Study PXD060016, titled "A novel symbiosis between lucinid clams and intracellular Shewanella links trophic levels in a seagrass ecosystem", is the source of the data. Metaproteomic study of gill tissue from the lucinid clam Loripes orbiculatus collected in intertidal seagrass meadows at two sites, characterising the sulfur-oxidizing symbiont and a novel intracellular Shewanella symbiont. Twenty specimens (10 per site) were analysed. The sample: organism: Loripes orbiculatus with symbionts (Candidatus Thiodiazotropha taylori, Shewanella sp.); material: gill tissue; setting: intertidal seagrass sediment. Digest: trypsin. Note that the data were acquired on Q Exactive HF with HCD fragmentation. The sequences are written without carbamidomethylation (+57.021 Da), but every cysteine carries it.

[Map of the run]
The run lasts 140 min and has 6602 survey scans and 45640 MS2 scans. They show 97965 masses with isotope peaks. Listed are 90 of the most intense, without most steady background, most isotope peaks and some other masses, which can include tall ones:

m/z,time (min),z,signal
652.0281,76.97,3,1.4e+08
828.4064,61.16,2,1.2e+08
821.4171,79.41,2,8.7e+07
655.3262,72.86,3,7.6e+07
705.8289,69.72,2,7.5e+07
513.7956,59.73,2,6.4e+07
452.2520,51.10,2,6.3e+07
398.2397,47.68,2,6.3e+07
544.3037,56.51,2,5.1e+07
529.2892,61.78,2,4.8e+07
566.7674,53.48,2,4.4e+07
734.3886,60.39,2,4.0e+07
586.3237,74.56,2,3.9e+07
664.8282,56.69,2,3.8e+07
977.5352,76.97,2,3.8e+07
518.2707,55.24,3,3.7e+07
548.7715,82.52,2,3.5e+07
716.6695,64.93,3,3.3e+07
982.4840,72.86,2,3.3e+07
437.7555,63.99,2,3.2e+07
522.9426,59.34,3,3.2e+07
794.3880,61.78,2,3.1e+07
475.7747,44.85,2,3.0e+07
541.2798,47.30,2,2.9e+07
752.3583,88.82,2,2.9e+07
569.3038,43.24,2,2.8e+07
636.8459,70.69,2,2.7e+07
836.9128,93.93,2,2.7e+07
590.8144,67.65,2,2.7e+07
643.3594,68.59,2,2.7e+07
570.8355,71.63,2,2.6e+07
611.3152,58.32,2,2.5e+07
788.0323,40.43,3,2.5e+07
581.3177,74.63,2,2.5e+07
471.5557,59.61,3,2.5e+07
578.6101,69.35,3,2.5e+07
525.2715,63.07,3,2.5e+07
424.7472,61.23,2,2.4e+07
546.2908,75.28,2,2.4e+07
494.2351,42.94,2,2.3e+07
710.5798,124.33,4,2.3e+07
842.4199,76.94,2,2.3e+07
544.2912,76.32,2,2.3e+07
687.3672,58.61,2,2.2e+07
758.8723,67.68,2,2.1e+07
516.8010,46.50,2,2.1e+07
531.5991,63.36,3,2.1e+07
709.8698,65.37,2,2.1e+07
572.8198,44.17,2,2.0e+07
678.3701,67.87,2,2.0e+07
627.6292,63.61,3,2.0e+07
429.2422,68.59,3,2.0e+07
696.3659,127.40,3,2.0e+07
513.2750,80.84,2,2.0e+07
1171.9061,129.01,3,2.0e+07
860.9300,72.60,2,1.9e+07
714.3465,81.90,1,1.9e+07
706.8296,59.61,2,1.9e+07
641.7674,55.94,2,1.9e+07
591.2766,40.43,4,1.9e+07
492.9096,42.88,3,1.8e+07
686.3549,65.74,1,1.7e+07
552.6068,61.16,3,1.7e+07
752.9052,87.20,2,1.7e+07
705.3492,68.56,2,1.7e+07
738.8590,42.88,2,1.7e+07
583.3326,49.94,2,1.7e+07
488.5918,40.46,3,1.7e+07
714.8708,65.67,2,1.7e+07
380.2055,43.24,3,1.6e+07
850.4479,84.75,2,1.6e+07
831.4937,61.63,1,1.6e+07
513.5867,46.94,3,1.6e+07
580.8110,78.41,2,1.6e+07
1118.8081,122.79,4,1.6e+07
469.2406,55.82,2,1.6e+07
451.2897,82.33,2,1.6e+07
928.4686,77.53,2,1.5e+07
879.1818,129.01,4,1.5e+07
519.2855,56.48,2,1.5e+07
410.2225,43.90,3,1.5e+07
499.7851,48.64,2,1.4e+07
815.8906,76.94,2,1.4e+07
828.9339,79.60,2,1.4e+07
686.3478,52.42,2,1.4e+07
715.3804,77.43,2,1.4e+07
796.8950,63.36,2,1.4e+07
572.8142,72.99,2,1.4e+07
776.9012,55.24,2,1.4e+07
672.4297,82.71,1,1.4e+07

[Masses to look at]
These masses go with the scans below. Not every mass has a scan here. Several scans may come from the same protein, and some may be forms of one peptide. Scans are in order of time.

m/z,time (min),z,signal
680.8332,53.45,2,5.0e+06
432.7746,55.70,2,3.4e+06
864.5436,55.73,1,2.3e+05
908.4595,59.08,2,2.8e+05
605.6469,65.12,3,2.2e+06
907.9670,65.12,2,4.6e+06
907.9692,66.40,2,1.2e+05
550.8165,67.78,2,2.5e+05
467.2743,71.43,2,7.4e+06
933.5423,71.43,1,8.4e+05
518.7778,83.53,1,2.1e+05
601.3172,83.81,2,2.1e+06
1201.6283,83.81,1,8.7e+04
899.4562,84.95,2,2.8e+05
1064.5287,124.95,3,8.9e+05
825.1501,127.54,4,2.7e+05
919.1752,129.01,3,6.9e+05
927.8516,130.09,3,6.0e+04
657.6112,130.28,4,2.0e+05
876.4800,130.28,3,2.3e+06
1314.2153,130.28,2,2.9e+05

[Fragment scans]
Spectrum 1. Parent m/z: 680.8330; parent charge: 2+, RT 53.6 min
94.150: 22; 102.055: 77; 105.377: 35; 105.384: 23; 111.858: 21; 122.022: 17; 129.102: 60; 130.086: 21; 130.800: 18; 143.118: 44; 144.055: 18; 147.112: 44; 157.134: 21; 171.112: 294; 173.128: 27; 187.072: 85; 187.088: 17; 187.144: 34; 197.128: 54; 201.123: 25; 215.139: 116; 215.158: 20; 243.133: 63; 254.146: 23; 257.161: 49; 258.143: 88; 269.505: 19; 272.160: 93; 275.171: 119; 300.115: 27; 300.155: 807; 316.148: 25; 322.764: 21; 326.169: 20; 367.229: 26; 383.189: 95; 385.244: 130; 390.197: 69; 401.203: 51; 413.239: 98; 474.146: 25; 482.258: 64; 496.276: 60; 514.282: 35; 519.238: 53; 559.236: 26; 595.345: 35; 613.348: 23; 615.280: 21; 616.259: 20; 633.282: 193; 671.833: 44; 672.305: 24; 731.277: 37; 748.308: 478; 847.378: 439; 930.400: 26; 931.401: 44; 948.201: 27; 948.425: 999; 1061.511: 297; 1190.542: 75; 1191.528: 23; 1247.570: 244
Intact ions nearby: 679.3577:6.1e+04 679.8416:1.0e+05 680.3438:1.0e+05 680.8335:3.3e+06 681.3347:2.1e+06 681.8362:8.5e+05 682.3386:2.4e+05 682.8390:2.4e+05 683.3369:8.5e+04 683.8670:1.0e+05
Assignment: no reliable match

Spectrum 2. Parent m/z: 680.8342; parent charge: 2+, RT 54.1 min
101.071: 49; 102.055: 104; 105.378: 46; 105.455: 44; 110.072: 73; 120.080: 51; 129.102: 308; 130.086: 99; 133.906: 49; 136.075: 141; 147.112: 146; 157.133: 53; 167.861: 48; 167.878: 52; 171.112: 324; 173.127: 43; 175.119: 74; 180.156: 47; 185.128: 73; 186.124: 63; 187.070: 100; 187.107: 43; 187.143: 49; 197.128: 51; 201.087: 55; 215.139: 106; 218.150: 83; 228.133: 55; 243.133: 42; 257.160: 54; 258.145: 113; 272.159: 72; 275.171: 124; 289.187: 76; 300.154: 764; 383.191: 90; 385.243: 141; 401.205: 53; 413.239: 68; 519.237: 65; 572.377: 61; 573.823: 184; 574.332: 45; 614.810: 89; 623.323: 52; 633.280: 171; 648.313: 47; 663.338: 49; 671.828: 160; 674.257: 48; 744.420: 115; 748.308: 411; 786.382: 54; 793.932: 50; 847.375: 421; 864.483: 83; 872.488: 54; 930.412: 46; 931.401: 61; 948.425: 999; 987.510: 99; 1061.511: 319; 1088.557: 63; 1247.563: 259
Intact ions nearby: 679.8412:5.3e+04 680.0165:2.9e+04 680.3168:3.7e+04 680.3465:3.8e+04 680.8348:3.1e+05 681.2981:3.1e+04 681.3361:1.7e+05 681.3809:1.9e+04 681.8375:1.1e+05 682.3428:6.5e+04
Assignment: no peptide assigned

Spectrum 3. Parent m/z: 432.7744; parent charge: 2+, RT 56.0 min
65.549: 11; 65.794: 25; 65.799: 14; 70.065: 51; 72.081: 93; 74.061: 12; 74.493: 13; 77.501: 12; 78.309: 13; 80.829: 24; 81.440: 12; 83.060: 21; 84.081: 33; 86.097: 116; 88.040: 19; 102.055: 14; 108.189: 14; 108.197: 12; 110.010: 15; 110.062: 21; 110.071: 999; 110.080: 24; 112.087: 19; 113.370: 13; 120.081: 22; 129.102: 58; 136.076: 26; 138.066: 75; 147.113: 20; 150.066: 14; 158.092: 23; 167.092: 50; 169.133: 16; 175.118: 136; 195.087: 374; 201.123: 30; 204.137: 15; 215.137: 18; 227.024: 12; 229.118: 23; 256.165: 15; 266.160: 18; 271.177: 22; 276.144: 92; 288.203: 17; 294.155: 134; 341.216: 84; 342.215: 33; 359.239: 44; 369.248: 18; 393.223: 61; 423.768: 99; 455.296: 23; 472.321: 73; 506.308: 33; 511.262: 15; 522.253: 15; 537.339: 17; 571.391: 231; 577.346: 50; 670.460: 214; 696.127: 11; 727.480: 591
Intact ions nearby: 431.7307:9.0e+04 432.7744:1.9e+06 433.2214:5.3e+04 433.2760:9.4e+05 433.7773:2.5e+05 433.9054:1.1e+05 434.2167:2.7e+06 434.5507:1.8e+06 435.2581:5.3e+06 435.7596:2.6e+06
Assignment: HGVVIALR
How sure: firm
Protein: Chaperonin GroEL (groL, A0A2T3H517, Shewanella algae)
Assignments:
65.549: 11 (?); 65.794: 25 (?); 65.799: 14 (?); 70.065: 51 (?); 72.081: 93 (imm(V)); 74.061: 12 (?); 74.493: 13 (?); 77.501: 12 (?); 78.309: 13 (?); 80.829: 24 (?); 81.440: 12 (?); 83.060: 21 (?); 84.081: 33 (?); 86.097: 116 (imm(L/I)); 88.040: 19 (?); 102.055: 14 (?); 108.189: 14 (?); 108.197: 12 (?); 110.010: 15 (?); 110.062: 21 (?); 110.071: 999 (imm(H)); 110.080: 24 (?); 112.087: 19 (imm(R-NH3)); 113.370: 13 (?); 120.081: 22 (?); 129.102: 58 (?); 136.076: 26 (?); 138.066: 75 (?); 147.113: 20 (?); 150.066: 14 (?); 158.092: 23 (y1-NH3); 167.092: 50 (a2); 169.133: 16 (?); 175.118: 136 (y1); 195.087: 374 (b2); 201.123: 30 (?); 204.137: 15 (?); 215.137: 18 (?); 227.024: 12 (?); 229.118: 23 (?); 256.165: 15 (int(GVV)); 266.160: 18 (a3); 271.177: 22 (y2-NH3); 276.144: 92 (b3-H2O); 288.203: 17 (y2); 294.155: 134 (b3); 341.216: 84 (?); 342.215: 33 (y3-NH3); 359.239: 44 (y3); 369.248: 18 (int(GVVI)); 393.223: 61 (b4); 423.768: 99 (prec-H2O^2+); 455.296: 23 (y4-NH3); 472.321: 73 (y4); 506.308: 33 (b5); 511.262: 15 (?); 522.253: 15 (?); 537.339: 17 (?); 571.391: 231 (y5); 577.346: 50 (b6); 670.460: 214 (y6); 696.127: 11 (?); 727.480: 591 (y7)

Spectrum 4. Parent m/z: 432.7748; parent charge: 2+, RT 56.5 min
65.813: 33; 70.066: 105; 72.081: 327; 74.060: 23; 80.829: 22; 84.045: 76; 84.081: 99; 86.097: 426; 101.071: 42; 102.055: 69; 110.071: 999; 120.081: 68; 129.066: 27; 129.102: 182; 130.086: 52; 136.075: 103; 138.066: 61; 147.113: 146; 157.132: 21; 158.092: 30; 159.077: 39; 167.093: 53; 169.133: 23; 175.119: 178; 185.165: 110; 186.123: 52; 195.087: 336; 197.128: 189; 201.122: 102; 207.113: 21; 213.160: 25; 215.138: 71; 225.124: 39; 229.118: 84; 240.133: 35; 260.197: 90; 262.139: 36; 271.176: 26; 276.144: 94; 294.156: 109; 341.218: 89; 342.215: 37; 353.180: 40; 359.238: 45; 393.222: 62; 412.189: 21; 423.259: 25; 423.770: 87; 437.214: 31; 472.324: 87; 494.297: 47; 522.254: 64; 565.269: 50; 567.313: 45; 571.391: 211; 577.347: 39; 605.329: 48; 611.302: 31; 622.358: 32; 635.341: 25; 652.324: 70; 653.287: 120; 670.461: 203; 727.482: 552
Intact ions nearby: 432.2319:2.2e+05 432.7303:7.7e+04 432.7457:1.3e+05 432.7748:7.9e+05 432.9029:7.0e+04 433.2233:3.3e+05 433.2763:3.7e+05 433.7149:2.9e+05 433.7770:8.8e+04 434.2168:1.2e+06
Same precursor as scan 3 and at about the same time. Shared peaks include that scan's b4, b6, y1, y3, y4, y5, y6 and y7.
Assignment: HGVVIALR
How sure: firm
Protein: Chaperonin GroEL (groL, A0A2T3H517, Shewanella algae)
Assignments:
65.813: 33 (?); 70.066: 105 (?); 72.081: 327 (imm(V)); 74.060: 23 (?); 80.829: 22 (?); 84.045: 76 (?); 84.081: 99 (?); 86.097: 426 (imm(L/I)); 101.071: 42 (?); 102.055: 69 (?); 110.071: 999 (imm(H)); 120.081: 68 (?); 129.066: 27 (?); 129.102: 182 (?); 130.086: 52 (?); 136.075: 103 (?); 138.066: 61 (?); 147.113: 146 (?); 157.132: 21 (?); 158.092: 30 (y1-NH3); 159.077: 39 (?); 167.093: 53 (a2); 169.133: 23 (?); 175.119: 178 (y1); 185.165: 110 (int(VI-CO)); 186.123: 52 (?); 195.087: 336 (b2); 197.128: 189 (?); 201.122: 102 (?); 207.113: 21 (?); 213.160: 25 (int(VI)); 215.138: 71 (?); 225.124: 39 (?); 229.118: 84 (?); 240.133: 35 (?); 260.197: 90 (?); 262.139: 36 (?); 271.176: 26 (y2-NH3); 276.144: 94 (b3-H2O); 294.156: 109 (b3); 341.218: 89 (?); 342.215: 37 (y3-NH3); 353.180: 40 (?); 359.238: 45 (y3); 393.222: 62 (b4); 412.189: 21 (?); 423.259: 25 (?); 423.770: 87 (prec-H2O^2+); 437.214: 31 (?); 472.324: 87 (y4); 494.297: 47 (?); 522.254: 64 (?); 565.269: 50 (?); 567.313: 45 (?); 571.391: 211 (y5); 577.347: 39 (b6); 605.329: 48 (?); 611.302: 31 (?); 622.358: 32 (?); 635.341: 25 (?); 652.324: 70 (?); 653.287: 120 (?); 670.461: 203 (y6); 727.482: 552 (y7)

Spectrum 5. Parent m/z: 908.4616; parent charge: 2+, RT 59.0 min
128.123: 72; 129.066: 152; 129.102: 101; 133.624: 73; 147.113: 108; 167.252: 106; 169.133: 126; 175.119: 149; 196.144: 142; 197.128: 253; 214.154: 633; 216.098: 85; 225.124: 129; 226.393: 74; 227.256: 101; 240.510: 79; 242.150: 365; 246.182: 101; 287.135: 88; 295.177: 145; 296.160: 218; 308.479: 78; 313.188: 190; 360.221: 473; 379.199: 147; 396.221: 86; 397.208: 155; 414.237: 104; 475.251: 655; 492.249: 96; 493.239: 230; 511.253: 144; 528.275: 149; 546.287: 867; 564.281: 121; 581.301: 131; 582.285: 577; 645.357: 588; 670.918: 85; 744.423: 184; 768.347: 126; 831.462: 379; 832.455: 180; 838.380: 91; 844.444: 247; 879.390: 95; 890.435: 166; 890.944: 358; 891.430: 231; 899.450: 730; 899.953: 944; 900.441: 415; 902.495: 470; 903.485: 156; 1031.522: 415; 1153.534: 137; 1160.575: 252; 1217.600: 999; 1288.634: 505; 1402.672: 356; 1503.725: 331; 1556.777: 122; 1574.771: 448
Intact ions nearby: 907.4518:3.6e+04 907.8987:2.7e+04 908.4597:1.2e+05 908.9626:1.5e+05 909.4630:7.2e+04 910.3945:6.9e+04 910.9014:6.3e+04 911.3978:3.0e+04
Assignment: QIATNAGEEASVVAN[Deamidated]NVK
How sure: good
Protein: Chaperonin GroEL (groL, A0A2T3H517, Shewanella algae)
Assignments:
128.123: 72 (?); 129.066: 152 (int(AG)); 129.102: 101 (y1-H2O); 133.624: 73 (?); 147.113: 108 (y1); 167.252: 106 (?); 169.133: 126 (?); 175.119: 149 (?); 196.144: 142 (?); 197.128: 253 (?); 214.154: 633 (a2); 216.098: 85 (int(TN)); 225.124: 129 (b2-NH3); 226.393: 74 (?); 227.256: 101 (?); 240.510: 79 (?); 242.150: 365 (b2); 246.182: 101 (y2); 287.135: 88 (int(ATN)); 295.177: 145 (b3-H2O); 296.160: 218 (b3-NH3); 308.479: 78 (?); 313.188: 190 (b3); 360.221: 473 (y3); 379.199: 147 (?); 396.221: 86 (b4-H2O); 397.208: 155 (b4-NH3); 414.237: 104 (b4); 475.251: 655 (y4); 492.249: 96 (?); 493.239: 230 (?); 511.253: 144 (b5-NH3); 528.275: 149 (b5); 546.287: 867 (y5); 564.281: 121 (?); 581.301: 131 (b6-H2O); 582.285: 577 (b6-NH3); 645.357: 588 (y6); 670.918: 85 (?); 744.423: 184 (y7); 768.347: 126 (b8-NH3); 831.462: 379 (y8); 832.455: 180 (?); 838.380: 91 (?); 844.444: 247 (y17^2+); 879.390: 95 (?); 890.435: 166 (?); 890.944: 358 (?); 891.430: 231 (?); 899.450: 730 (prec-H2O^2+); 899.953: 944 (prec-NH3^2+); 900.441: 415 (?); 902.495: 470 (y9); 903.485: 156 (?); 1031.522: 415 (y10); 1153.534: 137 (b12-H2O); 1160.575: 252 (y11); 1217.600: 999 (y12); 1288.634: 505 (y13); 1402.672: 356 (y14); 1503.725: 331 (y15); 1556.777: 122 (y16-H2O); 1574.771: 448 (y16)

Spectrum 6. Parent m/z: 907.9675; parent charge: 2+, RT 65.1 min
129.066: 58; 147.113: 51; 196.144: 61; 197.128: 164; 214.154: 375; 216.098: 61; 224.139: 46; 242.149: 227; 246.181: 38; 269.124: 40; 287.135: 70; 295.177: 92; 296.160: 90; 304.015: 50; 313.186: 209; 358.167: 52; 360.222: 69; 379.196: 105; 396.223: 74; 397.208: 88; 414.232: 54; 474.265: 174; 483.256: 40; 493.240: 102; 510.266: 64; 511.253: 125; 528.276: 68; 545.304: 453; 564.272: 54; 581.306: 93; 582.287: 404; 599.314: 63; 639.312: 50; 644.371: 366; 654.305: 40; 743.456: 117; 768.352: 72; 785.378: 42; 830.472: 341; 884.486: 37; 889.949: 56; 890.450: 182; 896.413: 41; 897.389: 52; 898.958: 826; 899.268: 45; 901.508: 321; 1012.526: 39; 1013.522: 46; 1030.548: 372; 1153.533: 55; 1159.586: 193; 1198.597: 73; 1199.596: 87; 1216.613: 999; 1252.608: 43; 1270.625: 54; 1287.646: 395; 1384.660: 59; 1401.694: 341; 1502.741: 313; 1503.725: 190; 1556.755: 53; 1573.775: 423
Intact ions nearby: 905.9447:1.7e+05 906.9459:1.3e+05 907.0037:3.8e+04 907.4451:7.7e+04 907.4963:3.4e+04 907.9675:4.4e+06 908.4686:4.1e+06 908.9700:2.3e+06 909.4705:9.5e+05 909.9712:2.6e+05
Compared with scan 5, the neutral mass is about 0.99 Da lighter. The peaks in common include that scan's b2, b3, b4, b5, y1, y2 and y3. Moved by the same mass: scan 5's y4 to 474.265, y5 to 545.304, y6 to 644.371, y8 to 830.472, y9 to 901.508.
Assignment: QIATNAGEEASVVANNVK
How sure: firm
Protein: Chaperonin GroEL (groL, A0A2T3H517, Shewanella algae)
Assignments:
129.066: 58 (int(AG)); 147.113: 51 (y1); 196.144: 61 (?); 197.128: 164 (?); 214.154: 375 (a2); 216.098: 61 (int(TN)); 224.139: 46 (b2-H2O); 242.149: 227 (b2); 246.181: 38 (y2); 269.124: 40 (int(ATN-H2O)); 287.135: 70 (int(ATN)); 295.177: 92 (b3-H2O); 296.160: 90 (b3-NH3); 304.015: 50 (?); 313.186: 209 (b3); 358.167: 52 (?); 360.222: 69 (y3); 379.196: 105 (?); 396.223: 74 (b4-H2O); 397.208: 88 (b4-NH3); 414.232: 54 (b4); 474.265: 174 (y4); 483.256: 40 (?); 493.240: 102 (?); 510.266: 64 (b5-H2O); 511.253: 125 (b5-NH3); 528.276: 68 (b5); 545.304: 453 (y5); 564.272: 54 (?); 581.306: 93 (b6-H2O); 582.287: 404 (b6-NH3); 599.314: 63 (b6); 639.312: 50 (b7-NH3); 644.371: 366 (y6); 654.305: 40 (?); 743.456: 117 (?); 768.352: 72 (b8-NH3); 785.378: 42 (b8); 830.472: 341 (y8); 884.486: 37 (y9-NH3); 889.949: 56 (?); 890.450: 182 (?); 896.413: 41 (b9-H2O); 897.389: 52 (b9-NH3); 898.958: 826 (prec-H2O^2+); 899.268: 45 (?); 901.508: 321 (y9); 1012.526: 39 (?); 1013.522: 46 (y10-NH3); 1030.548: 372 (y10); 1153.533: 55 (?); 1159.586: 193 (y11); 1198.597: 73 (y12-H2O); 1199.596: 87 (y12-NH3); 1216.613: 999 (y12); 1252.608: 43 (b13-H2O); 1270.625: 54 (b13); 1287.646: 395 (y13); 1384.660: 59 (y14-NH3); 1401.694: 341 (y14); 1502.741: 313 (y15); 1503.725: 190 (?); 1556.755: 53 (y16-NH3); 1573.775: 423 (y16)

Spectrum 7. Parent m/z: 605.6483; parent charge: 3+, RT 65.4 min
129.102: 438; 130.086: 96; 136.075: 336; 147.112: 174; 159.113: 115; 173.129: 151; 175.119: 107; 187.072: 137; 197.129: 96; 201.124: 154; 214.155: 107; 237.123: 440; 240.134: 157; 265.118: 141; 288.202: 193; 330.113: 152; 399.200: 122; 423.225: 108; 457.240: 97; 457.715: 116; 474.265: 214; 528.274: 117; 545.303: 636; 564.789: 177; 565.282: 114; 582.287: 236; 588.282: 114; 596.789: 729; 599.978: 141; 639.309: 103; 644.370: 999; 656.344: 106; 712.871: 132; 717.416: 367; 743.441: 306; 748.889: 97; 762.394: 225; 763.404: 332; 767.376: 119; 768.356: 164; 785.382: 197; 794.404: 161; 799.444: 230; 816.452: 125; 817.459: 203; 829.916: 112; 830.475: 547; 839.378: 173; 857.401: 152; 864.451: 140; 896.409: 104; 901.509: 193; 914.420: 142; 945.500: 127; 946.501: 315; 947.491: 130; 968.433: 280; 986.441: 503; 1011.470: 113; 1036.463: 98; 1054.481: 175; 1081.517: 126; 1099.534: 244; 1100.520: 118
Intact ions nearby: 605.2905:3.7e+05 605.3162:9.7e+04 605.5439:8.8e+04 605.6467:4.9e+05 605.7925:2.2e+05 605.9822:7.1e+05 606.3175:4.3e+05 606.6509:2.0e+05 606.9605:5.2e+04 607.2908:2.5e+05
The same neutral mass as scan 6, at another charge and at about the same time. The peaks in common include scan 6's b5, b8, y1, y4, y5, y6, y8 and y9.
Assignment: QIATNAGEEASVVANNVK
How sure: firm
Protein: Chaperonin GroEL (groL, A0A2T3H517, Shewanella algae)
Assignments:
129.102: 438 (y1-H2O); 130.086: 96 (y1-NH3); 136.075: 336 (?); 147.112: 174 (y1); 159.113: 115 (?); 173.129: 151 (?); 175.119: 107 (?); 187.072: 137 (?); 197.129: 96 (?); 201.124: 154 (?); 214.155: 107 (a2); 237.123: 440 (?); 240.134: 157 (?); 265.118: 141 (?); 288.202: 193 (?); 330.113: 152 (?); 399.200: 122 (int(VANN)); 423.225: 108 (?); 457.240: 97 (y4-NH3); 457.715: 116 (?); 474.265: 214 (y4); 528.274: 117 (b5); 545.303: 636 (y5); 564.789: 177 (?); 565.282: 114 (?); 582.287: 236 (b6-NH3); 588.282: 114 (?); 596.789: 729 (?); 599.978: 141 (prec-NH3^3+); 639.309: 103 (b7-NH3); 644.370: 999 (y6); 656.344: 106 (?); 712.871: 132 (?); 717.416: 367 (?); 743.441: 306 (y7); 748.889: 97 (?); 762.394: 225 (?); 763.404: 332 (?); 767.376: 119 (b8-H2O); 768.356: 164 (b8-NH3); 785.382: 197 (b8); 794.404: 161 (?); 799.444: 230 (?); 816.452: 125 (?); 817.459: 203 (?); 829.916: 112 (?); 830.475: 547 (y8); 839.378: 173 (?); 857.401: 152 (?); 864.451: 140 (?); 896.409: 104 (b9-H2O); 901.509: 193 (y9); 914.420: 142 (b9); 945.500: 127 (?); 946.501: 315 (?); 947.491: 130 (?); 968.433: 280 (b10-NH3); 986.441: 503 (?); 1011.470: 113 (?); 1036.463: 98 (?); 1054.481: 175 (b11-H2O); 1081.517: 126 (?); 1099.534: 244 (?); 1100.520: 118 (?)

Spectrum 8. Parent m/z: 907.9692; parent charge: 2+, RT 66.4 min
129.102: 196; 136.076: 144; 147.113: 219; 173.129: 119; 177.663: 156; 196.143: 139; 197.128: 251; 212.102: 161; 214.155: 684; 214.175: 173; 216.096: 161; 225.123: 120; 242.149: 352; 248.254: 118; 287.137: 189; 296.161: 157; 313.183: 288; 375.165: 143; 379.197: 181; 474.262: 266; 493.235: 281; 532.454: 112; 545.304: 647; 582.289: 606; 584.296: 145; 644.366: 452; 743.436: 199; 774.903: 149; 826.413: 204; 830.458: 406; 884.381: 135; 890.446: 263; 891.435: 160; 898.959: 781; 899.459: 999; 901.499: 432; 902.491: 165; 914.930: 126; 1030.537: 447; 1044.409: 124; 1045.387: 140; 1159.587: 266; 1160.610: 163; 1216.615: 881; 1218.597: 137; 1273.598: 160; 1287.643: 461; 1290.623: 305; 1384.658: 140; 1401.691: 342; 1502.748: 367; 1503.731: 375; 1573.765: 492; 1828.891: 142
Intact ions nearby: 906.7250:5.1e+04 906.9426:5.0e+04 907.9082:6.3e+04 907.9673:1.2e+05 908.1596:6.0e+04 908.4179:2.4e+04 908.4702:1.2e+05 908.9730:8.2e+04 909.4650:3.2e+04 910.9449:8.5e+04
Same neutral mass as scan 7, in a different charge state. The peaks in common include that scan's y1, y4, y5, y6, y7, y8 and y9.
Assignment: QIATNAGEEASVVANNVK
How sure: firm
Protein: Chaperonin GroEL (groL, A0A2T3H517, Shewanella algae)
Assignments:
129.102: 196 (y1-H2O); 136.076: 144 (?); 147.113: 219 (y1); 173.129: 119 (?); 177.663: 156 (?); 196.143: 139 (?); 197.128: 251 (?); 212.102: 161 (?); 214.155: 684 (a2); 214.175: 173 (?); 216.096: 161 (int(TN)); 225.123: 120 (b2-NH3); 242.149: 352 (b2); 248.254: 118 (?); 287.137: 189 (?); 296.161: 157 (b3-NH3); 313.183: 288 (b3); 375.165: 143 (?); 379.197: 181 (?); 474.262: 266 (y4); 493.235: 281 (?); 532.454: 112 (?); 545.304: 647 (y5); 582.289: 606 (b6-NH3); 584.296: 145 (?); 644.366: 452 (y6); 743.436: 199 (y7); 774.903: 149 (?); 826.413: 204 (?); 830.458: 406 (y8); 884.381: 135 (?); 890.446: 263 (?); 891.435: 160 (?); 898.959: 781 (prec-H2O^2+); 899.459: 999 (prec-NH3^2+); 901.499: 432 (y9); 902.491: 165 (?); 914.930: 126 (?); 1030.537: 447 (y10); 1044.409: 124 (?); 1045.387: 140 (?); 1159.587: 266 (y11); 1160.610: 163 (?); 1216.615: 881 (y12); 1218.597: 137 (?); 1273.598: 160 (?); 1287.643: 461 (y13); 1290.623: 305 (?); 1384.658: 140 (y14-NH3); 1401.691: 342 (y14); 1502.748: 367 (y15); 1503.731: 375 (?); 1573.765: 492 (y16); 1828.891: 142 (?)

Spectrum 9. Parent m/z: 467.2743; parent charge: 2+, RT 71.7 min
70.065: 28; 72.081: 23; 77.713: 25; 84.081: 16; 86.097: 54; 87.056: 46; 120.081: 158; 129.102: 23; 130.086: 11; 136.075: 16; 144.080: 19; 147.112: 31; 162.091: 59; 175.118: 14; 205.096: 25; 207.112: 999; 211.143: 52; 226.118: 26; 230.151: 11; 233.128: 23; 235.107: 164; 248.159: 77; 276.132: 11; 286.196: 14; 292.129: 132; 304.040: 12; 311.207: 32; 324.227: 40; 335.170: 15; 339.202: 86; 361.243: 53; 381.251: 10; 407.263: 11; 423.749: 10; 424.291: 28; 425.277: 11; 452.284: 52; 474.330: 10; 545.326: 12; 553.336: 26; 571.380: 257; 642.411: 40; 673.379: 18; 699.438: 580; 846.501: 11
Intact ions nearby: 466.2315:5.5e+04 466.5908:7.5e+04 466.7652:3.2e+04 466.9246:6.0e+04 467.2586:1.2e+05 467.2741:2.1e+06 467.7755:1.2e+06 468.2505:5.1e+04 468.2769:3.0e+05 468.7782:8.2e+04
Assignment: SFGAPLITK
How sure: firm
Protein: Chaperonin GroEL (groL, A0A2T3H517, Shewanella algae)
Assignments:
70.065: 28 (imm(P)); 72.081: 23 (?); 77.713: 25 (?); 84.081: 16 (imm(K-NH3)); 86.097: 54 (imm(L/I)); 87.056: 46 (?); 120.081: 158 (imm(F)); 129.102: 23 (y1-H2O); 130.086: 11 (y1-NH3); 136.075: 16 (?); 144.080: 19 (?); 147.112: 31 (y1); 162.091: 59 (?); 175.118: 14 (?); 205.096: 25 (int(FG)); 207.112: 999 (a2); 211.143: 52 (int(PL)); 226.118: 26 (int(GAP)); 230.151: 11 (y2-H2O); 233.128: 23 (?); 235.107: 164 (b2); 248.159: 77 (y2); 276.132: 11 (int(FGA)); 286.196: 14 (y5^2+); 292.129: 132 (b3); 304.040: 12 (?); 311.207: 32 (?); 324.227: 40 (int(PLI)); 335.170: 15 (?); 339.202: 86 (int(GAPL)); 361.243: 53 (y3); 381.251: 10 (?); 407.263: 11 (?); 423.749: 10 (?); 424.291: 28 (?); 425.277: 11 (int(PLIT)); 452.284: 52 (?); 474.330: 10 (y4); 545.326: 12 (?); 553.336: 26 (?); 571.380: 257 (y5); 642.411: 40 (y6); 673.379: 18 (?); 699.438: 580 (y7); 846.501: 11 (y8)

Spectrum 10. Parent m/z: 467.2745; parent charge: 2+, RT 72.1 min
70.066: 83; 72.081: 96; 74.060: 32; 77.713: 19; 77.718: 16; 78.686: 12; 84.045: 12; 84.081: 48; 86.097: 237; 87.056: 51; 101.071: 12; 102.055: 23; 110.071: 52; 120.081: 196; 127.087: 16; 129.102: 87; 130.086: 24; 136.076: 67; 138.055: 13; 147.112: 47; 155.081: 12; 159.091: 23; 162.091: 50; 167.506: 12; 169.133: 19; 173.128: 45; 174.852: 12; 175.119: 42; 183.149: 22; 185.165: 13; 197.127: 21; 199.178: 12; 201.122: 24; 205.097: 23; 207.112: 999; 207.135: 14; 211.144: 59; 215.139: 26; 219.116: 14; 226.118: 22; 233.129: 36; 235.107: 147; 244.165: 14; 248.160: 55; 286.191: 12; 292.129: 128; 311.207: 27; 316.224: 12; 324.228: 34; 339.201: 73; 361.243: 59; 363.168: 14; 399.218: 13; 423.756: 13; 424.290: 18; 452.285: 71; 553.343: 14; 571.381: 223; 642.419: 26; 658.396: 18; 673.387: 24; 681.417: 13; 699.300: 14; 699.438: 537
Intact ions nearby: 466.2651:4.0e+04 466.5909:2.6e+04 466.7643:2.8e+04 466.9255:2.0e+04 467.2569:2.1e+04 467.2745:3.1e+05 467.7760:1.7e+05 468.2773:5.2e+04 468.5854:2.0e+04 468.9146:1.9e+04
Same precursor as scan 9 and at about the same time. The peaks in common include that scan's b3, y1, y2, y3, y5, y5^2+, y6 and y7.
Assignment: SFGAPLITK
How sure: firm
Protein: Chaperonin GroEL (groL, A0A2T3H517, Shewanella algae)
Assignments:
70.066: 83 (imm(P)); 72.081: 96 (?); 74.060: 32 (imm(T)); 77.713: 19 (?); 77.718: 16 (?); 78.686: 12 (?); 84.045: 12 (?); 84.081: 48 (imm(K-NH3)); 86.097: 237 (imm(L/I)); 87.056: 51 (?); 101.071: 12 (?); 102.055: 23 (?); 110.071: 52 (?); 120.081: 196 (imm(F)); 127.087: 16 (?); 129.102: 87 (y1-H2O); 130.086: 24 (y1-NH3); 136.076: 67 (?); 138.055: 13 (?); 147.112: 47 (y1); 155.081: 12 (?); 159.091: 23 (?); 162.091: 50 (?); 167.506: 12 (?); 169.133: 19 (?); 173.128: 45 (?); 174.852: 12 (?); 175.119: 42 (?); 183.149: 22 (int(PL-CO)); 185.165: 13 (?); 197.127: 21 (int(IT-H2O)); 199.178: 12 (?); 201.122: 24 (?); 205.097: 23 (int(FG)); 207.112: 999 (a2); 207.135: 14 (?); 211.144: 59 (int(PL)); 215.139: 26 (int(IT)); 219.116: 14 (?); 226.118: 22 (int(GAP)); 233.129: 36 (?); 235.107: 147 (b2); 244.165: 14 (?); 248.160: 55 (y2); 286.191: 12 (y5^2+); 292.129: 128 (b3); 311.207: 27 (?); 316.224: 12 (?); 324.228: 34 (int(PLI)); 339.201: 73 (int(GAPL)); 361.243: 59 (y3); 363.168: 14 (b4); 399.218: 13 (?); 423.756: 13 (y8^2+); 424.290: 18 (?); 452.285: 71 (?); 553.343: 14 (?); 571.381: 223 (y5); 642.419: 26 (y6); 658.396: 18 (?); 673.387: 24 (?); 681.417: 13 (?); 699.300: 14 (?); 699.438: 537 (y7)

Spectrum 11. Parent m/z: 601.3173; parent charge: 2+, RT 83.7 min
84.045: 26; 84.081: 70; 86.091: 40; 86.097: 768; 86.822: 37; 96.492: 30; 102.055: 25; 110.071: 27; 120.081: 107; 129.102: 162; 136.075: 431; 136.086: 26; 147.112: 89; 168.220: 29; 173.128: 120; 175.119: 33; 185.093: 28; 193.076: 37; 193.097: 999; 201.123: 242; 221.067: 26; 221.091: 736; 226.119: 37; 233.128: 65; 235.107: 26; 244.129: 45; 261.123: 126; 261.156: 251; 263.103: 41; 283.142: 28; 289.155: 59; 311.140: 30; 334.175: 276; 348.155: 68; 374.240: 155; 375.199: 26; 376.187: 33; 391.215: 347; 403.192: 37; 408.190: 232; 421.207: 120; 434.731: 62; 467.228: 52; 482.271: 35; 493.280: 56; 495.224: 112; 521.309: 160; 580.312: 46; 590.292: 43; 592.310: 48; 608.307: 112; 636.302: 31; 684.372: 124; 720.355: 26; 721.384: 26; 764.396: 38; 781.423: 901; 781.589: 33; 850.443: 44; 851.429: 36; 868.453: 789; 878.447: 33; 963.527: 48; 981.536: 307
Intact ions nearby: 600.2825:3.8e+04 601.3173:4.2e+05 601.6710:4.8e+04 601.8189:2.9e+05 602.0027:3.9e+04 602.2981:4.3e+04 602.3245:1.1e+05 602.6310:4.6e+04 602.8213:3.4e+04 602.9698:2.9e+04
Assignment: GYLSPYFINK
How sure: firm
Protein: Chaperonin GroEL (groL, A0A2T3H517, Shewanella algae)
Assignments:
84.045: 26 (?); 84.081: 70 (imm(K-NH3)); 86.091: 40 (?); 86.097: 768 (imm(L/I)); 86.822: 37 (?); 96.492: 30 (?); 102.055: 25 (?); 110.071: 27 (?); 120.081: 107 (imm(F)); 129.102: 162 (y1-H2O); 136.075: 431 (imm(Y)); 136.086: 26 (?); 147.112: 89 (y1); 168.220: 29 (?); 173.128: 120 (int(LS-CO)); 175.119: 33 (?); 185.093: 28 (int(SP)); 193.076: 37 (?); 193.097: 999 (a2); 201.123: 242 (int(LS)); 221.067: 26 (?); 221.091: 736 (b2); 226.119: 37 (?); 233.128: 65 (int(PY-CO)); 235.107: 26 (?); 244.129: 45 (y2-NH3); 261.123: 126 (int(PY)); 261.156: 251 (y2); 263.103: 41 (?); 283.142: 28 (int(YF-CO)); 289.155: 59 (?); 311.140: 30 (int(YF)); 334.175: 276 (b3); 348.155: 68 (int(SPY)); 374.240: 155 (y3); 375.199: 26 (int(FIN)); 376.187: 33 (?); 391.215: 347 (y6^2+); 403.192: 37 (b4-H2O); 408.190: 232 (int(PYF)); 421.207: 120 (b4); 434.731: 62 (y7^2+); 467.228: 52 (?); 482.271: 35 (y8-H2O^2+); 493.280: 56 (?); 495.224: 112 (int(SPYF)); 521.309: 160 (y4); 580.312: 46 (?); 590.292: 43 (?); 592.310: 48 (prec-H2O^2+); 608.307: 112 (?); 636.302: 31 (?); 684.372: 124 (y5); 720.355: 26 (?); 721.384: 26 (?); 764.396: 38 (y6-NH3); 781.423: 901 (y6); 781.589: 33 (?); 850.443: 44 (y7-H2O); 851.429: 36 (y7-NH3); 868.453: 789 (y7); 878.447: 33 (?); 963.527: 48 (y8-H2O); 981.536: 307 (y8)

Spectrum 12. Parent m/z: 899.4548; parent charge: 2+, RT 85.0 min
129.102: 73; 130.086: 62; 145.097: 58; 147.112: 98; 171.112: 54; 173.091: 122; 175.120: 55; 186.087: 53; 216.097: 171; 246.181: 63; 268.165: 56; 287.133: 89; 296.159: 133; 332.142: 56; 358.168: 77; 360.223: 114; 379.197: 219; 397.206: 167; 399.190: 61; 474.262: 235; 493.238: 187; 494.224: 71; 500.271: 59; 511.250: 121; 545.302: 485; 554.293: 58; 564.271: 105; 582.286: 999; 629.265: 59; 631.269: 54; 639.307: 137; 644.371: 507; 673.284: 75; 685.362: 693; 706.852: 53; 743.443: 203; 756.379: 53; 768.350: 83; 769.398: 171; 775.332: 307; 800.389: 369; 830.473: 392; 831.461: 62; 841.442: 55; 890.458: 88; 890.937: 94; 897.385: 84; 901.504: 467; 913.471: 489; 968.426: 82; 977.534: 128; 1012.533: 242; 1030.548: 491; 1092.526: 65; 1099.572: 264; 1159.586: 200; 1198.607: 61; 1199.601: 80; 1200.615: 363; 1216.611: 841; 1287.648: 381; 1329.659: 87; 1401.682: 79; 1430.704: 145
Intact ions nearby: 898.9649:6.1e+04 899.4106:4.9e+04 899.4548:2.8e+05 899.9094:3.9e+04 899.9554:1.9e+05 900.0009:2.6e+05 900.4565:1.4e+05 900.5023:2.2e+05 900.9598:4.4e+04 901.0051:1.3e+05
Against scan 6, the neutral mass is about 17.03 Da lighter. Recurring here: that scan's y6, y8, y9, y10, y11, y12, y13 and y14. Shifted by that mass: scan 6's b3 to 296.159, b4 to 397.206, b5 to 511.250, b6 to 582.286, b8 to 768.350.
Assignment: [Gln->pyro-Glu]-QIATNAGEEASVVANNVK
How sure: firm
Protein: Chaperonin GroEL (groL, A0A2T3H517, Shewanella algae)
Assignments:
129.102: 73 (y1-H2O); 130.086: 62 (y1-NH3); 145.097: 58 (int(AT-CO)); 147.112: 98 (y1); 171.112: 54 (int(VA)); 173.091: 122 (int(AT)); 175.120: 55 (?); 186.087: 53 (int(NA)); 216.097: 171 (int(TN)); 246.181: 63 (y2); 268.165: 56 (a3); 287.133: 89 (int(ATN)); 296.159: 133 (b3); 332.142: 56 (?); 358.168: 77 (int(ATNA)); 360.223: 114 (y3); 379.197: 219 (b4-H2O); 397.206: 167 (b4); 399.190: 61 (?); 474.262: 235 (y4); 493.238: 187 (b5-H2O); 494.224: 71 (b5-NH3); 500.271: 59 (?); 511.250: 121 (b5); 545.302: 485 (y5); 554.293: 58 (a6); 564.271: 105 (b6-H2O); 582.286: 999 (b6); 629.265: 59 (?); 631.269: 54 (?); 639.307: 137 (b7); 644.371: 507 (y6); 673.284: 75 (?); 685.362: 693 (?); 706.852: 53 (?); 743.443: 203 (y7); 756.379: 53 (?); 768.350: 83 (b8); 769.398: 171 (?); 775.332: 307 (?); 800.389: 369 (?); 830.473: 392 (y8); 831.461: 62 (?); 841.442: 55 (?); 890.458: 88 (?); 890.937: 94 (prec-NH3^2+); 897.385: 84 (b9); 901.504: 467 (y9); 913.471: 489 (?); 968.426: 82 (b10); 977.534: 128 (?); 1012.533: 242 (y10-H2O); 1030.548: 491 (y10); 1092.526: 65 (?); 1099.572: 264 (?); 1159.586: 200 (y11); 1198.607: 61 (y12-H2O); 1199.601: 80 (y12-H2O iso1); 1200.615: 363 (?); 1216.611: 841 (y12); 1287.648: 381 (y13); 1329.659: 87 (?); 1401.682: 79 (y14); 1430.704: 145 (?)

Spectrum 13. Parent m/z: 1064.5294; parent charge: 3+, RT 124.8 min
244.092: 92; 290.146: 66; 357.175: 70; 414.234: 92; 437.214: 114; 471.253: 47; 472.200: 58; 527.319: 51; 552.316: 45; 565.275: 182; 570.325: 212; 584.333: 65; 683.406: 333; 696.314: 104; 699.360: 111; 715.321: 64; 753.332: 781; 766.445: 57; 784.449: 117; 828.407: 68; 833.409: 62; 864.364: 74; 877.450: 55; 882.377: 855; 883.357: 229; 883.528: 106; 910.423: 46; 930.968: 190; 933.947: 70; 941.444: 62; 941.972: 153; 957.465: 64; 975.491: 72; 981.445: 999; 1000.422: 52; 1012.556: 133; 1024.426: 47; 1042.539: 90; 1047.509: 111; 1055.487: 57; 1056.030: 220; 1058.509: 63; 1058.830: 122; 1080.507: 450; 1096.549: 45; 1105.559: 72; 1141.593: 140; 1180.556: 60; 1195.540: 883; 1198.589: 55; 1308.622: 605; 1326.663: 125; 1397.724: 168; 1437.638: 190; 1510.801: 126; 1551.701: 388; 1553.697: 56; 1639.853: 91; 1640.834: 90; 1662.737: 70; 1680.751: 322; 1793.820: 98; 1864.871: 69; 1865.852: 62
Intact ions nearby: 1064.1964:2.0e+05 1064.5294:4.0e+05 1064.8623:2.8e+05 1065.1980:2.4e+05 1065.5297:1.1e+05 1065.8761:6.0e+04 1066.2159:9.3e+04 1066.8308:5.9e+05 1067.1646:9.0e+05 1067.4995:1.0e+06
Assignment: VGKEGVITVEEGQALENELDVVEGMQFDR as its M+1 isotope
How sure: firm
Protein: Chaperonin GroEL (groL, A0A2T3H517, Shewanella algae)
Assignments:
244.092: 92 (int(EN)); 290.146: 66 (y2); 357.175: 70 (int(LEN)); 414.234: 92 (b4); 437.214: 114 (y3); 471.253: 47 (b5); 472.200: 58 (int(NELD)); 527.319: 51 (?); 552.316: 45 (b6-H2O); 565.275: 182 (y4); 570.325: 212 (b6); 584.333: 65 (?); 683.406: 333 (b7); 696.314: 104 (y5); 699.360: 111 (b14^2+); 715.321: 64 (?); 753.332: 781 (y6); 766.445: 57 (b8-H2O); 784.449: 117 (b8); 828.407: 68 (?); 833.409: 62 (?); 864.364: 74 (y7-H2O); 877.450: 55 (b17^2+); 882.377: 855 (y7); 883.357: 229 (?); 883.528: 106 (b9); 910.423: 46 (?); 930.968: 190 (?); 933.947: 70 (?); 941.444: 62 (?); 941.972: 153 (b18^2+); 957.465: 64 (?); 975.491: 72 (?); 981.445: 999 (y8); 1000.422: 52 (?); 1012.556: 133 (b10); 1024.426: 47 (?); 1042.539: 90 (?); 1047.509: 111 (b20-NH3^2+); 1055.487: 57 (?); 1056.030: 220 (b20^2+); 1058.509: 63 (prec-NH3^3+); 1058.830: 122 (?); 1080.507: 450 (y9); 1096.549: 45 (b21-H2O^2+); 1105.559: 72 (b21^2+); 1141.593: 140 (b11); 1180.556: 60 (?); 1195.540: 883 (y10); 1198.589: 55 (?); 1308.622: 605 (y11); 1326.663: 125 (?); 1397.724: 168 (b14); 1437.638: 190 (?); 1510.801: 126 (b15); 1551.701: 388 (y13); 1553.697: 56 (?); 1639.853: 91 (b16); 1640.834: 90 (?); 1662.737: 70 (y14-H2O); 1680.751: 322 (y14); 1793.820: 98 (y15); 1864.871: 69 (y16); 1865.852: 62 (?)

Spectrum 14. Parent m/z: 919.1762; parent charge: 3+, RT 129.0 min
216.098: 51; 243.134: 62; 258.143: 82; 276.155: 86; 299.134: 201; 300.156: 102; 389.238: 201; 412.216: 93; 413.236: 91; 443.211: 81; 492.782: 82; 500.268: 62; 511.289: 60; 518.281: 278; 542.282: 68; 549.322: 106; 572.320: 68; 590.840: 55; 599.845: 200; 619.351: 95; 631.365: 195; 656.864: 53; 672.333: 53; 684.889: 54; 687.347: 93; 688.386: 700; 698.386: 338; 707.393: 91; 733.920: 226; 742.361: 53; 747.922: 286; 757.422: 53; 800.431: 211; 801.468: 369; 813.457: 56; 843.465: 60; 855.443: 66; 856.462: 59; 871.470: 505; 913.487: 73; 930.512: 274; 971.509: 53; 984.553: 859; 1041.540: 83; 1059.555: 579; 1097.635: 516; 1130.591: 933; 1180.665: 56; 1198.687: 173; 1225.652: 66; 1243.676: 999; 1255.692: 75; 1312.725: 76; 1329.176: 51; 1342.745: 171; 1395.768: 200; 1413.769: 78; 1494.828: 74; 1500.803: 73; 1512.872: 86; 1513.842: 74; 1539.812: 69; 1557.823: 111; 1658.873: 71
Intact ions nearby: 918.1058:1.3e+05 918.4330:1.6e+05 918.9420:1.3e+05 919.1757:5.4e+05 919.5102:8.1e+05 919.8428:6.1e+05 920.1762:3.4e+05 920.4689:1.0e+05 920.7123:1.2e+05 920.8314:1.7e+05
Assignment: KAMLQDIAILTGGTVIAEEIGLELEK
How sure: firm
Protein: Chaperonin GroEL (groL, A0A2T3H517, Shewanella algae)
Assignments:
216.098: 51 (int(TGG)); 243.134: 62 (int(EI)); 258.143: 82 (y2-H2O); 276.155: 86 (y2); 299.134: 201 (?); 300.156: 102 (int(DIA)); 389.238: 201 (y3); 412.216: 93 (?); 413.236: 91 (int(DIAI)); 443.211: 81 (int(IAEE)); 492.782: 82 (b9^2+); 500.268: 62 (y4-H2O); 511.289: 60 (?); 518.281: 278 (y4); 542.282: 68 (?); 549.322: 106 (b10^2+); 572.320: 68 (b5); 590.840: 55 (b11-H2O^2+); 599.845: 200 (b11^2+); 619.351: 95 (b12-H2O^2+); 631.365: 195 (y5); 656.864: 53 (b13^2+); 672.333: 53 (?); 684.889: 54 (?); 687.347: 93 (b6); 688.386: 700 (y6); 698.386: 338 (b14-H2O^2+); 707.393: 91 (b14^2+); 733.920: 226 (?); 742.361: 53 (?); 747.922: 286 (b15-H2O^2+); 757.422: 53 (?); 800.431: 211 (b7); 801.468: 369 (y7); 813.457: 56 (?); 843.465: 60 (?); 855.443: 66 (?); 856.462: 59 (?); 871.470: 505 (b8); 913.487: 73 (?); 930.512: 274 (y8); 971.509: 53 (?); 984.553: 859 (b9); 1041.540: 83 (y9-H2O); 1059.555: 579 (y9); 1097.635: 516 (b10); 1130.591: 933 (y10); 1180.665: 56 (b11-H2O); 1198.687: 173 (b11); 1225.652: 66 (y11-H2O); 1243.676: 999 (y11); 1255.692: 75 (b12); 1312.725: 76 (b13); 1329.176: 51 (?); 1342.745: 171 (y12); 1395.768: 200 (b14-H2O); 1413.769: 78 (b14); 1494.828: 74 (b15-H2O); 1500.803: 73 (y14); 1512.872: 86 (?); 1513.842: 74 (?); 1539.812: 69 (y15-H2O); 1557.823: 111 (y15); 1658.873: 71 (y16)

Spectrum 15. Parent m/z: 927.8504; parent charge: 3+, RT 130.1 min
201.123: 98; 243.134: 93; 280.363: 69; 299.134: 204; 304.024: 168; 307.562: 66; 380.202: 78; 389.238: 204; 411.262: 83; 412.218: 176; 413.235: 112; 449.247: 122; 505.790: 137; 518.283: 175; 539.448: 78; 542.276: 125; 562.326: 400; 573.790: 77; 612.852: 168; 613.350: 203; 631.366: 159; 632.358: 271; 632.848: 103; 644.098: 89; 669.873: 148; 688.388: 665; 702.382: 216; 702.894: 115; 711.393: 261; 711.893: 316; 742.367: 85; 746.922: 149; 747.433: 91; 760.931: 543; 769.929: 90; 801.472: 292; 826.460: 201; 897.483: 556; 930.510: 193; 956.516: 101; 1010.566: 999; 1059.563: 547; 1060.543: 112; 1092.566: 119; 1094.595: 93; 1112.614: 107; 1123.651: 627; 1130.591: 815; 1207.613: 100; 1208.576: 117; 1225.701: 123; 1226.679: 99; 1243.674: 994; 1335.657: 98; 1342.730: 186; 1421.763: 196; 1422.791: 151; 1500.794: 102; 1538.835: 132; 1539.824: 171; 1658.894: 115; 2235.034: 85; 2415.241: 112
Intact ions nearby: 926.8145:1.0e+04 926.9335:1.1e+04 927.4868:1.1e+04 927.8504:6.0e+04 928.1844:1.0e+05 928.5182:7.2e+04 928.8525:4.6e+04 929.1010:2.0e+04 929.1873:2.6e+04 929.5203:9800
Against scan 14, this peptide measures about 26.02 Da heavier. Shared peaks include that scan's y7, y8, y9, y10, y11, y12, y14 and y16. Moved by the same mass, divided by the ion's charge: that scan's b7 to 826.460, b8 to 897.483, b9 to 1010.566, b9^2+ to 505.790, b10 to 1123.651.
Assignment: [Delta:H(2)C(2)]-KAMLQDIAILTGGTVIAEEIGLELEK
How sure: tentative
Protein: Chaperonin GroEL (groL, A0A2T3H517, Shewanella algae), if the peptide is right
Assignments:
201.123: 98 (int(TV)); 243.134: 93 (int(EI)); 280.363: 69 (?); 299.134: 204 (?); 304.024: 168 (?); 307.562: 66 (?); 380.202: 78 (?); 389.238: 204 (y3); 411.262: 83 (?); 412.218: 176 (?); 413.235: 112 (?); 449.247: 122 (b8^2+); 505.790: 137 (b9^2+); 518.283: 175 (y4); 539.448: 78 (?); 542.276: 125 (?); 562.326: 400 (b10^2+); 573.790: 77 (?); 612.852: 168 (b11^2+); 613.350: 203 (y5-H2O); 631.366: 159 (y5); 632.358: 271 (b12-H2O^2+); 632.848: 103 (b12-NH3^2+); 644.098: 89 (?); 669.873: 148 (b13^2+); 688.388: 665 (y6); 702.382: 216 (?); 702.894: 115 (?); 711.393: 261 (b14-H2O^2+); 711.893: 316 (b14-NH3^2+); 742.367: 85 (?); 746.922: 149 (?); 747.433: 91 (?); 760.931: 543 (b15-H2O^2+); 769.929: 90 (b15^2+); 801.472: 292 (y7); 826.460: 201 (b7); 897.483: 556 (b8); 930.510: 193 (y8); 956.516: 101 (?); 1010.566: 999 (b9); 1059.563: 547 (y9); 1060.543: 112 (?); 1092.566: 119 (?); 1094.595: 93 (?); 1112.614: 107 (?); 1123.651: 627 (b10); 1130.591: 815 (y10); 1207.613: 100 (?); 1208.576: 117 (?); 1225.701: 123 (?); 1226.679: 99 (?); 1243.674: 994 (y11); 1335.657: 98 (?); 1342.730: 186 (y12); 1421.763: 196 (b14-H2O); 1422.791: 151 (?); 1500.794: 102 (y14); 1538.835: 132 (b15); 1539.824: 171 (y15-H2O); 1658.894: 115 (y16); 2235.034: 85 (?); 2415.241: 112 (?)

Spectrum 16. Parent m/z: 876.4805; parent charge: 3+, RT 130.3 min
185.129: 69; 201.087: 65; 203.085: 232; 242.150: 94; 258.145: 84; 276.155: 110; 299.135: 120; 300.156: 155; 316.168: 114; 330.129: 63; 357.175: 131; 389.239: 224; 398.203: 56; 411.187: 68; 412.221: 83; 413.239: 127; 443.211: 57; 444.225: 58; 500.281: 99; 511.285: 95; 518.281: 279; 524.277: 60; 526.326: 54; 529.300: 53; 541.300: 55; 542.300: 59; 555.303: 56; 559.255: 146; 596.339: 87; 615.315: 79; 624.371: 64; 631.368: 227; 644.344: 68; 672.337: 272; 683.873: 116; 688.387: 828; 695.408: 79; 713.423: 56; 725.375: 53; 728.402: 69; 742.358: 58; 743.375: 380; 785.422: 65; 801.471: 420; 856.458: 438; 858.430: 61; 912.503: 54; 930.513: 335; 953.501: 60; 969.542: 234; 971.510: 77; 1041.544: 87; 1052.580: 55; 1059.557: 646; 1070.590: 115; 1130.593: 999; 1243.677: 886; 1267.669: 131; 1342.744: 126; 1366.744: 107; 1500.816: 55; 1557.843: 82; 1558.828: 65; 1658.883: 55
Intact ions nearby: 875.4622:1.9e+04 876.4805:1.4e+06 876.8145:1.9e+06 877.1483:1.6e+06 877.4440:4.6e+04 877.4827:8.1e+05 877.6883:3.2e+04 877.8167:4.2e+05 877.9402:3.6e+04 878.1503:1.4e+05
Against scan 14, this peptide measures about 128.09 Da lighter. The peaks in common include that scan's y8, y9, y10, y11, y12, y14, y15 and y16. Moved by the same mass: scan 14's b5 to 444.225 (b4 here), b6 to 559.255 (b5 here), b7 to 672.337 (b6 here), b8 to 743.375 (b7 here), b9 to 856.458 (b8 here).
Assignment: AMLQDIAILTGGTVIAEEIGLELEK
How sure: firm
Protein: Chaperonin GroEL (groL, A0A2T3H517, Shewanella algae)
Assignments:
185.129: 69 (int(IA)); 201.087: 65 (int(AE)); 203.085: 232 (b2); 242.150: 94 (int(LQ)); 258.145: 84 (y2-H2O); 276.155: 110 (y2); 299.135: 120 (?); 300.156: 155 (int(DIA)); 316.168: 114 (b3); 330.129: 63 (int(AEE)); 357.175: 131 (int(LQD)); 389.239: 224 (y3); 398.203: 56 (?); 411.187: 68 (?); 412.221: 83 (?); 413.239: 127 (int(DIAI)); 443.211: 57 (int(IAEE)); 444.225: 58 (b4); 500.281: 99 (?); 511.285: 95 (?); 518.281: 279 (y4); 524.277: 60 (?); 526.326: 54 (?); 529.300: 53 (?); 541.300: 55 (?); 542.300: 59 (?); 555.303: 56 (?); 559.255: 146 (b5); 596.339: 87 (?); 615.315: 79 (?); 624.371: 64 (?); 631.368: 227 (y5); 644.344: 68 (a6); 672.337: 272 (b6); 683.873: 116 (?); 688.387: 828 (y6); 695.408: 79 (?); 713.423: 56 (?); 725.375: 53 (?); 728.402: 69 (?); 742.358: 58 (?); 743.375: 380 (b7); 785.422: 65 (?); 801.471: 420 (y7); 856.458: 438 (b8); 858.430: 61 (?); 912.503: 54 (y8-H2O); 930.513: 335 (y8); 953.501: 60 (?); 969.542: 234 (b9); 971.510: 77 (?); 1041.544: 87 (y9-H2O); 1052.580: 55 (b10-H2O); 1059.557: 646 (y9); 1070.590: 115 (b10); 1130.593: 999 (y10); 1243.677: 886 (y11); 1267.669: 131 (b13-H2O); 1342.744: 126 (y12); 1366.744: 107 (b14-H2O); 1500.816: 55 (y14); 1557.843: 82 (y15); 1558.828: 65 (?); 1658.883: 55 (y16)

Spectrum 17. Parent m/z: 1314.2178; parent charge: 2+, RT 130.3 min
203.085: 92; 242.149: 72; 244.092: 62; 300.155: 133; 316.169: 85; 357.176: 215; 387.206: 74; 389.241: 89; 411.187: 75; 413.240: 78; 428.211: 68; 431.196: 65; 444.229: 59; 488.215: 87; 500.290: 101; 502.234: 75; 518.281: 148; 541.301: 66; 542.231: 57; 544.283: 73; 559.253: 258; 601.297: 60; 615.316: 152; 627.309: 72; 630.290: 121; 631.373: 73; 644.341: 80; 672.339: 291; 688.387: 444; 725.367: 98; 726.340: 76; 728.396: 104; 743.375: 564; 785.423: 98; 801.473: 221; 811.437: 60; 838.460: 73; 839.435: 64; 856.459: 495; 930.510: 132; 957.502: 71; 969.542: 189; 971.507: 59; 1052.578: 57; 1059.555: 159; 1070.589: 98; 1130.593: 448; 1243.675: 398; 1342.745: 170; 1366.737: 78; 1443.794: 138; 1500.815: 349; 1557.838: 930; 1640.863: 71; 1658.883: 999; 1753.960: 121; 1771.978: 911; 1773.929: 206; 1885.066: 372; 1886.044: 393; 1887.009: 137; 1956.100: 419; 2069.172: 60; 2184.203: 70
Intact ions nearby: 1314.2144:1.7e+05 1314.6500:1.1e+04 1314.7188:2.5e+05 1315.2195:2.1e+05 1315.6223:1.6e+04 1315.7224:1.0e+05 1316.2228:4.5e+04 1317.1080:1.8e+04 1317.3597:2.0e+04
Same neutral mass as scan 16, at another charge and at about the same time. The peaks in common include that scan's y8, y9, y10, y11, y12, y14, y15 and y16.
Assignment: AMLQDIAILTGGTVIAEEIGLELEK
How sure: firm
Protein: Chaperonin GroEL (groL, A0A2T3H517, Shewanella algae)
Assignments:
203.085: 92 (b2); 242.149: 72 (int(LQ)); 244.092: 62 (int(QD)); 300.155: 133 (int(DIA)); 316.169: 85 (b3); 357.176: 215 (int(LQD)); 387.206: 74 (?); 389.241: 89 (y3); 411.187: 75 (?); 413.240: 78 (int(DIAI)); 428.211: 68 (int(QDIA)); 431.196: 65 (?); 444.229: 59 (b4); 488.215: 87 (int(MLQD)); 500.290: 101 (?); 502.234: 75 (?); 518.281: 148 (y4); 541.301: 66 (?); 542.231: 57 (b5-NH3); 544.283: 73 (?); 559.253: 258 (b5); 601.297: 60 (?); 615.316: 152 (?); 627.309: 72 (?); 630.290: 121 (?); 631.373: 73 (?); 644.341: 80 (a6); 672.339: 291 (b6); 688.387: 444 (y6); 725.367: 98 (b7-H2O); 726.340: 76 (?); 728.396: 104 (?); 743.375: 564 (b7); 785.423: 98 (?); 801.473: 221 (y7); 811.437: 60 (?); 838.460: 73 (?); 839.435: 64 (b8-NH3); 856.459: 495 (b8); 930.510: 132 (y8); 957.502: 71 (?); 969.542: 189 (b9); 971.507: 59 (?); 1052.578: 57 (b10-H2O); 1059.555: 159 (y9); 1070.589: 98 (b10); 1130.593: 448 (y10); 1243.675: 398 (y11); 1342.745: 170 (y12); 1366.737: 78 (b14-H2O); 1443.794: 138 (y13); 1500.815: 349 (y14); 1557.838: 930 (y15); 1640.863: 71 (y16-H2O); 1658.883: 999 (y16); 1753.960: 121 (y17-H2O); 1771.978: 911 (y17); 1773.929: 206 (?); 1885.066: 372 (y18); 1886.044: 393 (?); 1887.009: 137 (?); 1956.100: 419 (y19); 2069.172: 60 (y20); 2184.203: 70 (y21)

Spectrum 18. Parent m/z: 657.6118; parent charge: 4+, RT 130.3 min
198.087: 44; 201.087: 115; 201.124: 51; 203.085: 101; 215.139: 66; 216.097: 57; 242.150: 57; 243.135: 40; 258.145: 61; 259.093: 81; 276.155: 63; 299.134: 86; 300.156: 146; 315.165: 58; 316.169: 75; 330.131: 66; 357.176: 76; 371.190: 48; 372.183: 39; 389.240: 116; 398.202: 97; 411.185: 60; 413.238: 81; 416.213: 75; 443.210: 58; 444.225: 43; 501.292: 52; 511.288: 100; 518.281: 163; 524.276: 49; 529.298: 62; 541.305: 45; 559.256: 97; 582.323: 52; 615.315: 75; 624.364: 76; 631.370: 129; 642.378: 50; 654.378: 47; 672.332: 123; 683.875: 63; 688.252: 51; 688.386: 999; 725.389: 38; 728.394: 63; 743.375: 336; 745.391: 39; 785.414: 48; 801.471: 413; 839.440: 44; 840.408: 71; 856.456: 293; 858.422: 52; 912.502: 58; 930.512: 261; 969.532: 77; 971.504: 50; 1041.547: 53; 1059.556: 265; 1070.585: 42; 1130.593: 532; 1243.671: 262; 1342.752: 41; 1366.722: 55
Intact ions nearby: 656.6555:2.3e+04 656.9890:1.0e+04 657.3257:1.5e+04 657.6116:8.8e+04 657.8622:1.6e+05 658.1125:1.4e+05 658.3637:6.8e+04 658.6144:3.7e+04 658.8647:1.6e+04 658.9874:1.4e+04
The same neutral mass as scan 16, at another charge and at about the same time. The peaks in common include that scan's y5, y6, y7, y8, y9, y10, y11 and y12.
Assignment: AMLQDIAILTGGTVIAEEIGLELEK
How sure: firm
Protein: Chaperonin GroEL (groL, A0A2T3H517, Shewanella algae)
Assignments:
198.087: 44 (int(TGG-H2O)); 201.087: 115 (int(AE)); 201.124: 51 (int(TV)); 203.085: 101 (b2); 215.139: 66 (int(LT)); 216.097: 57 (int(TGG)); 242.150: 57 (int(LQ)); 243.135: 40 (int(EI)); 258.145: 61 (y2-H2O); 259.093: 81 (int(EE)); 276.155: 63 (y2); 299.134: 86 (?); 300.156: 146 (int(DIA)); 315.165: 58 (int(GGTV)); 316.169: 75 (b3); 330.131: 66 (int(AEE)); 357.176: 76 (int(LQD)); 371.190: 48 (?); 372.183: 39 (?); 389.240: 116 (y3); 398.202: 97 (?); 411.185: 60 (?); 413.238: 81 (int(DIAI)); 416.213: 75 (?); 443.210: 58 (int(IAEE)); 444.225: 43 (b4); 501.292: 52 (?); 511.288: 100 (?); 518.281: 163 (y4); 524.276: 49 (?); 529.298: 62 (?); 541.305: 45 (?); 559.256: 97 (b5); 582.323: 52 (?); 615.315: 75 (?); 624.364: 76 (?); 631.370: 129 (y5); 642.378: 50 (?); 654.378: 47 (?); 672.332: 123 (b6); 683.875: 63 (?); 688.252: 51 (?); 688.386: 999 (y6); 725.389: 38 (?); 728.394: 63 (?); 743.375: 336 (b7); 745.391: 39 (?); 785.414: 48 (?); 801.471: 413 (y7); 839.440: 44 (b8-NH3); 840.408: 71 (?); 856.456: 293 (b8); 858.422: 52 (?); 912.502: 58 (y8-H2O); 930.512: 261 (y8); 969.532: 77 (b9); 971.504: 50 (?); 1041.547: 53 (y9-H2O); 1059.556: 265 (y9); 1070.585: 42 (b10); 1130.593: 532 (y10); 1243.671: 262 (y11); 1342.752: 41 (y12); 1366.722: 55 (b14-H2O)

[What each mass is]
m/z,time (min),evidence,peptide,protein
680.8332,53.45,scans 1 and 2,unlabelled,-
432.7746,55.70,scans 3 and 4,HGVVIALR,groL
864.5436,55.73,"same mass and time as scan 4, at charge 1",HGVVIALR,groL
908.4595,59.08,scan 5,QIATNAGEEASVVAN[Deamidated]NVK,groL
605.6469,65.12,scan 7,QIATNAGEEASVVANNVK,groL
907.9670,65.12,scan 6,QIATNAGEEASVVANNVK,groL
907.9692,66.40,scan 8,QIATNAGEEASVVANNVK,groL
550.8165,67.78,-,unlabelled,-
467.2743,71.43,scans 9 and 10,SFGAPLITK,groL
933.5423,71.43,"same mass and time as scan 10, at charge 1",SFGAPLITK,groL
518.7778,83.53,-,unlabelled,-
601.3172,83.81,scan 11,GYLSPYFINK,groL
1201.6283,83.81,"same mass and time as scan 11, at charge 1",GYLSPYFINK,groL
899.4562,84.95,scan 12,[Gln->pyro-Glu]-QIATNAGEEASVVANNVK,groL
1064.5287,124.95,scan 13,VGKEGVITVEEGQALENELDVVEGMQFDR as its M+1 isotope,groL
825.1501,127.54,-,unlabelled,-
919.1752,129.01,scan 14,KAMLQDIAILTGGTVIAEEIGLELEK,groL
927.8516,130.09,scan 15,[Delta:H(2)C(2)]-KAMLQDIAILTGGTVIAEEIGLELEK (uncertain),"groL, if the peptide is right"
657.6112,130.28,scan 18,AMLQDIAILTGGTVIAEEIGLELEK,groL
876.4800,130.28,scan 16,AMLQDIAILTGGTVIAEEIGLELEK,groL
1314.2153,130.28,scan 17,AMLQDIAILTGGTVIAEEIGLELEK,groL

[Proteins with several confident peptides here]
- Scans 3, 4, 5, 6, 7, 8, 9, 10, 11, 12, 13, 14, 16, 17 and 18: 7 peptides of Chaperonin GroEL (groL, A0A2T3H517, Shewanella algae). These scans cover residues 43-51, 169-207, 286-311, 438-445 and 453-470 of its 546 residues. Scan 15 may belong here too.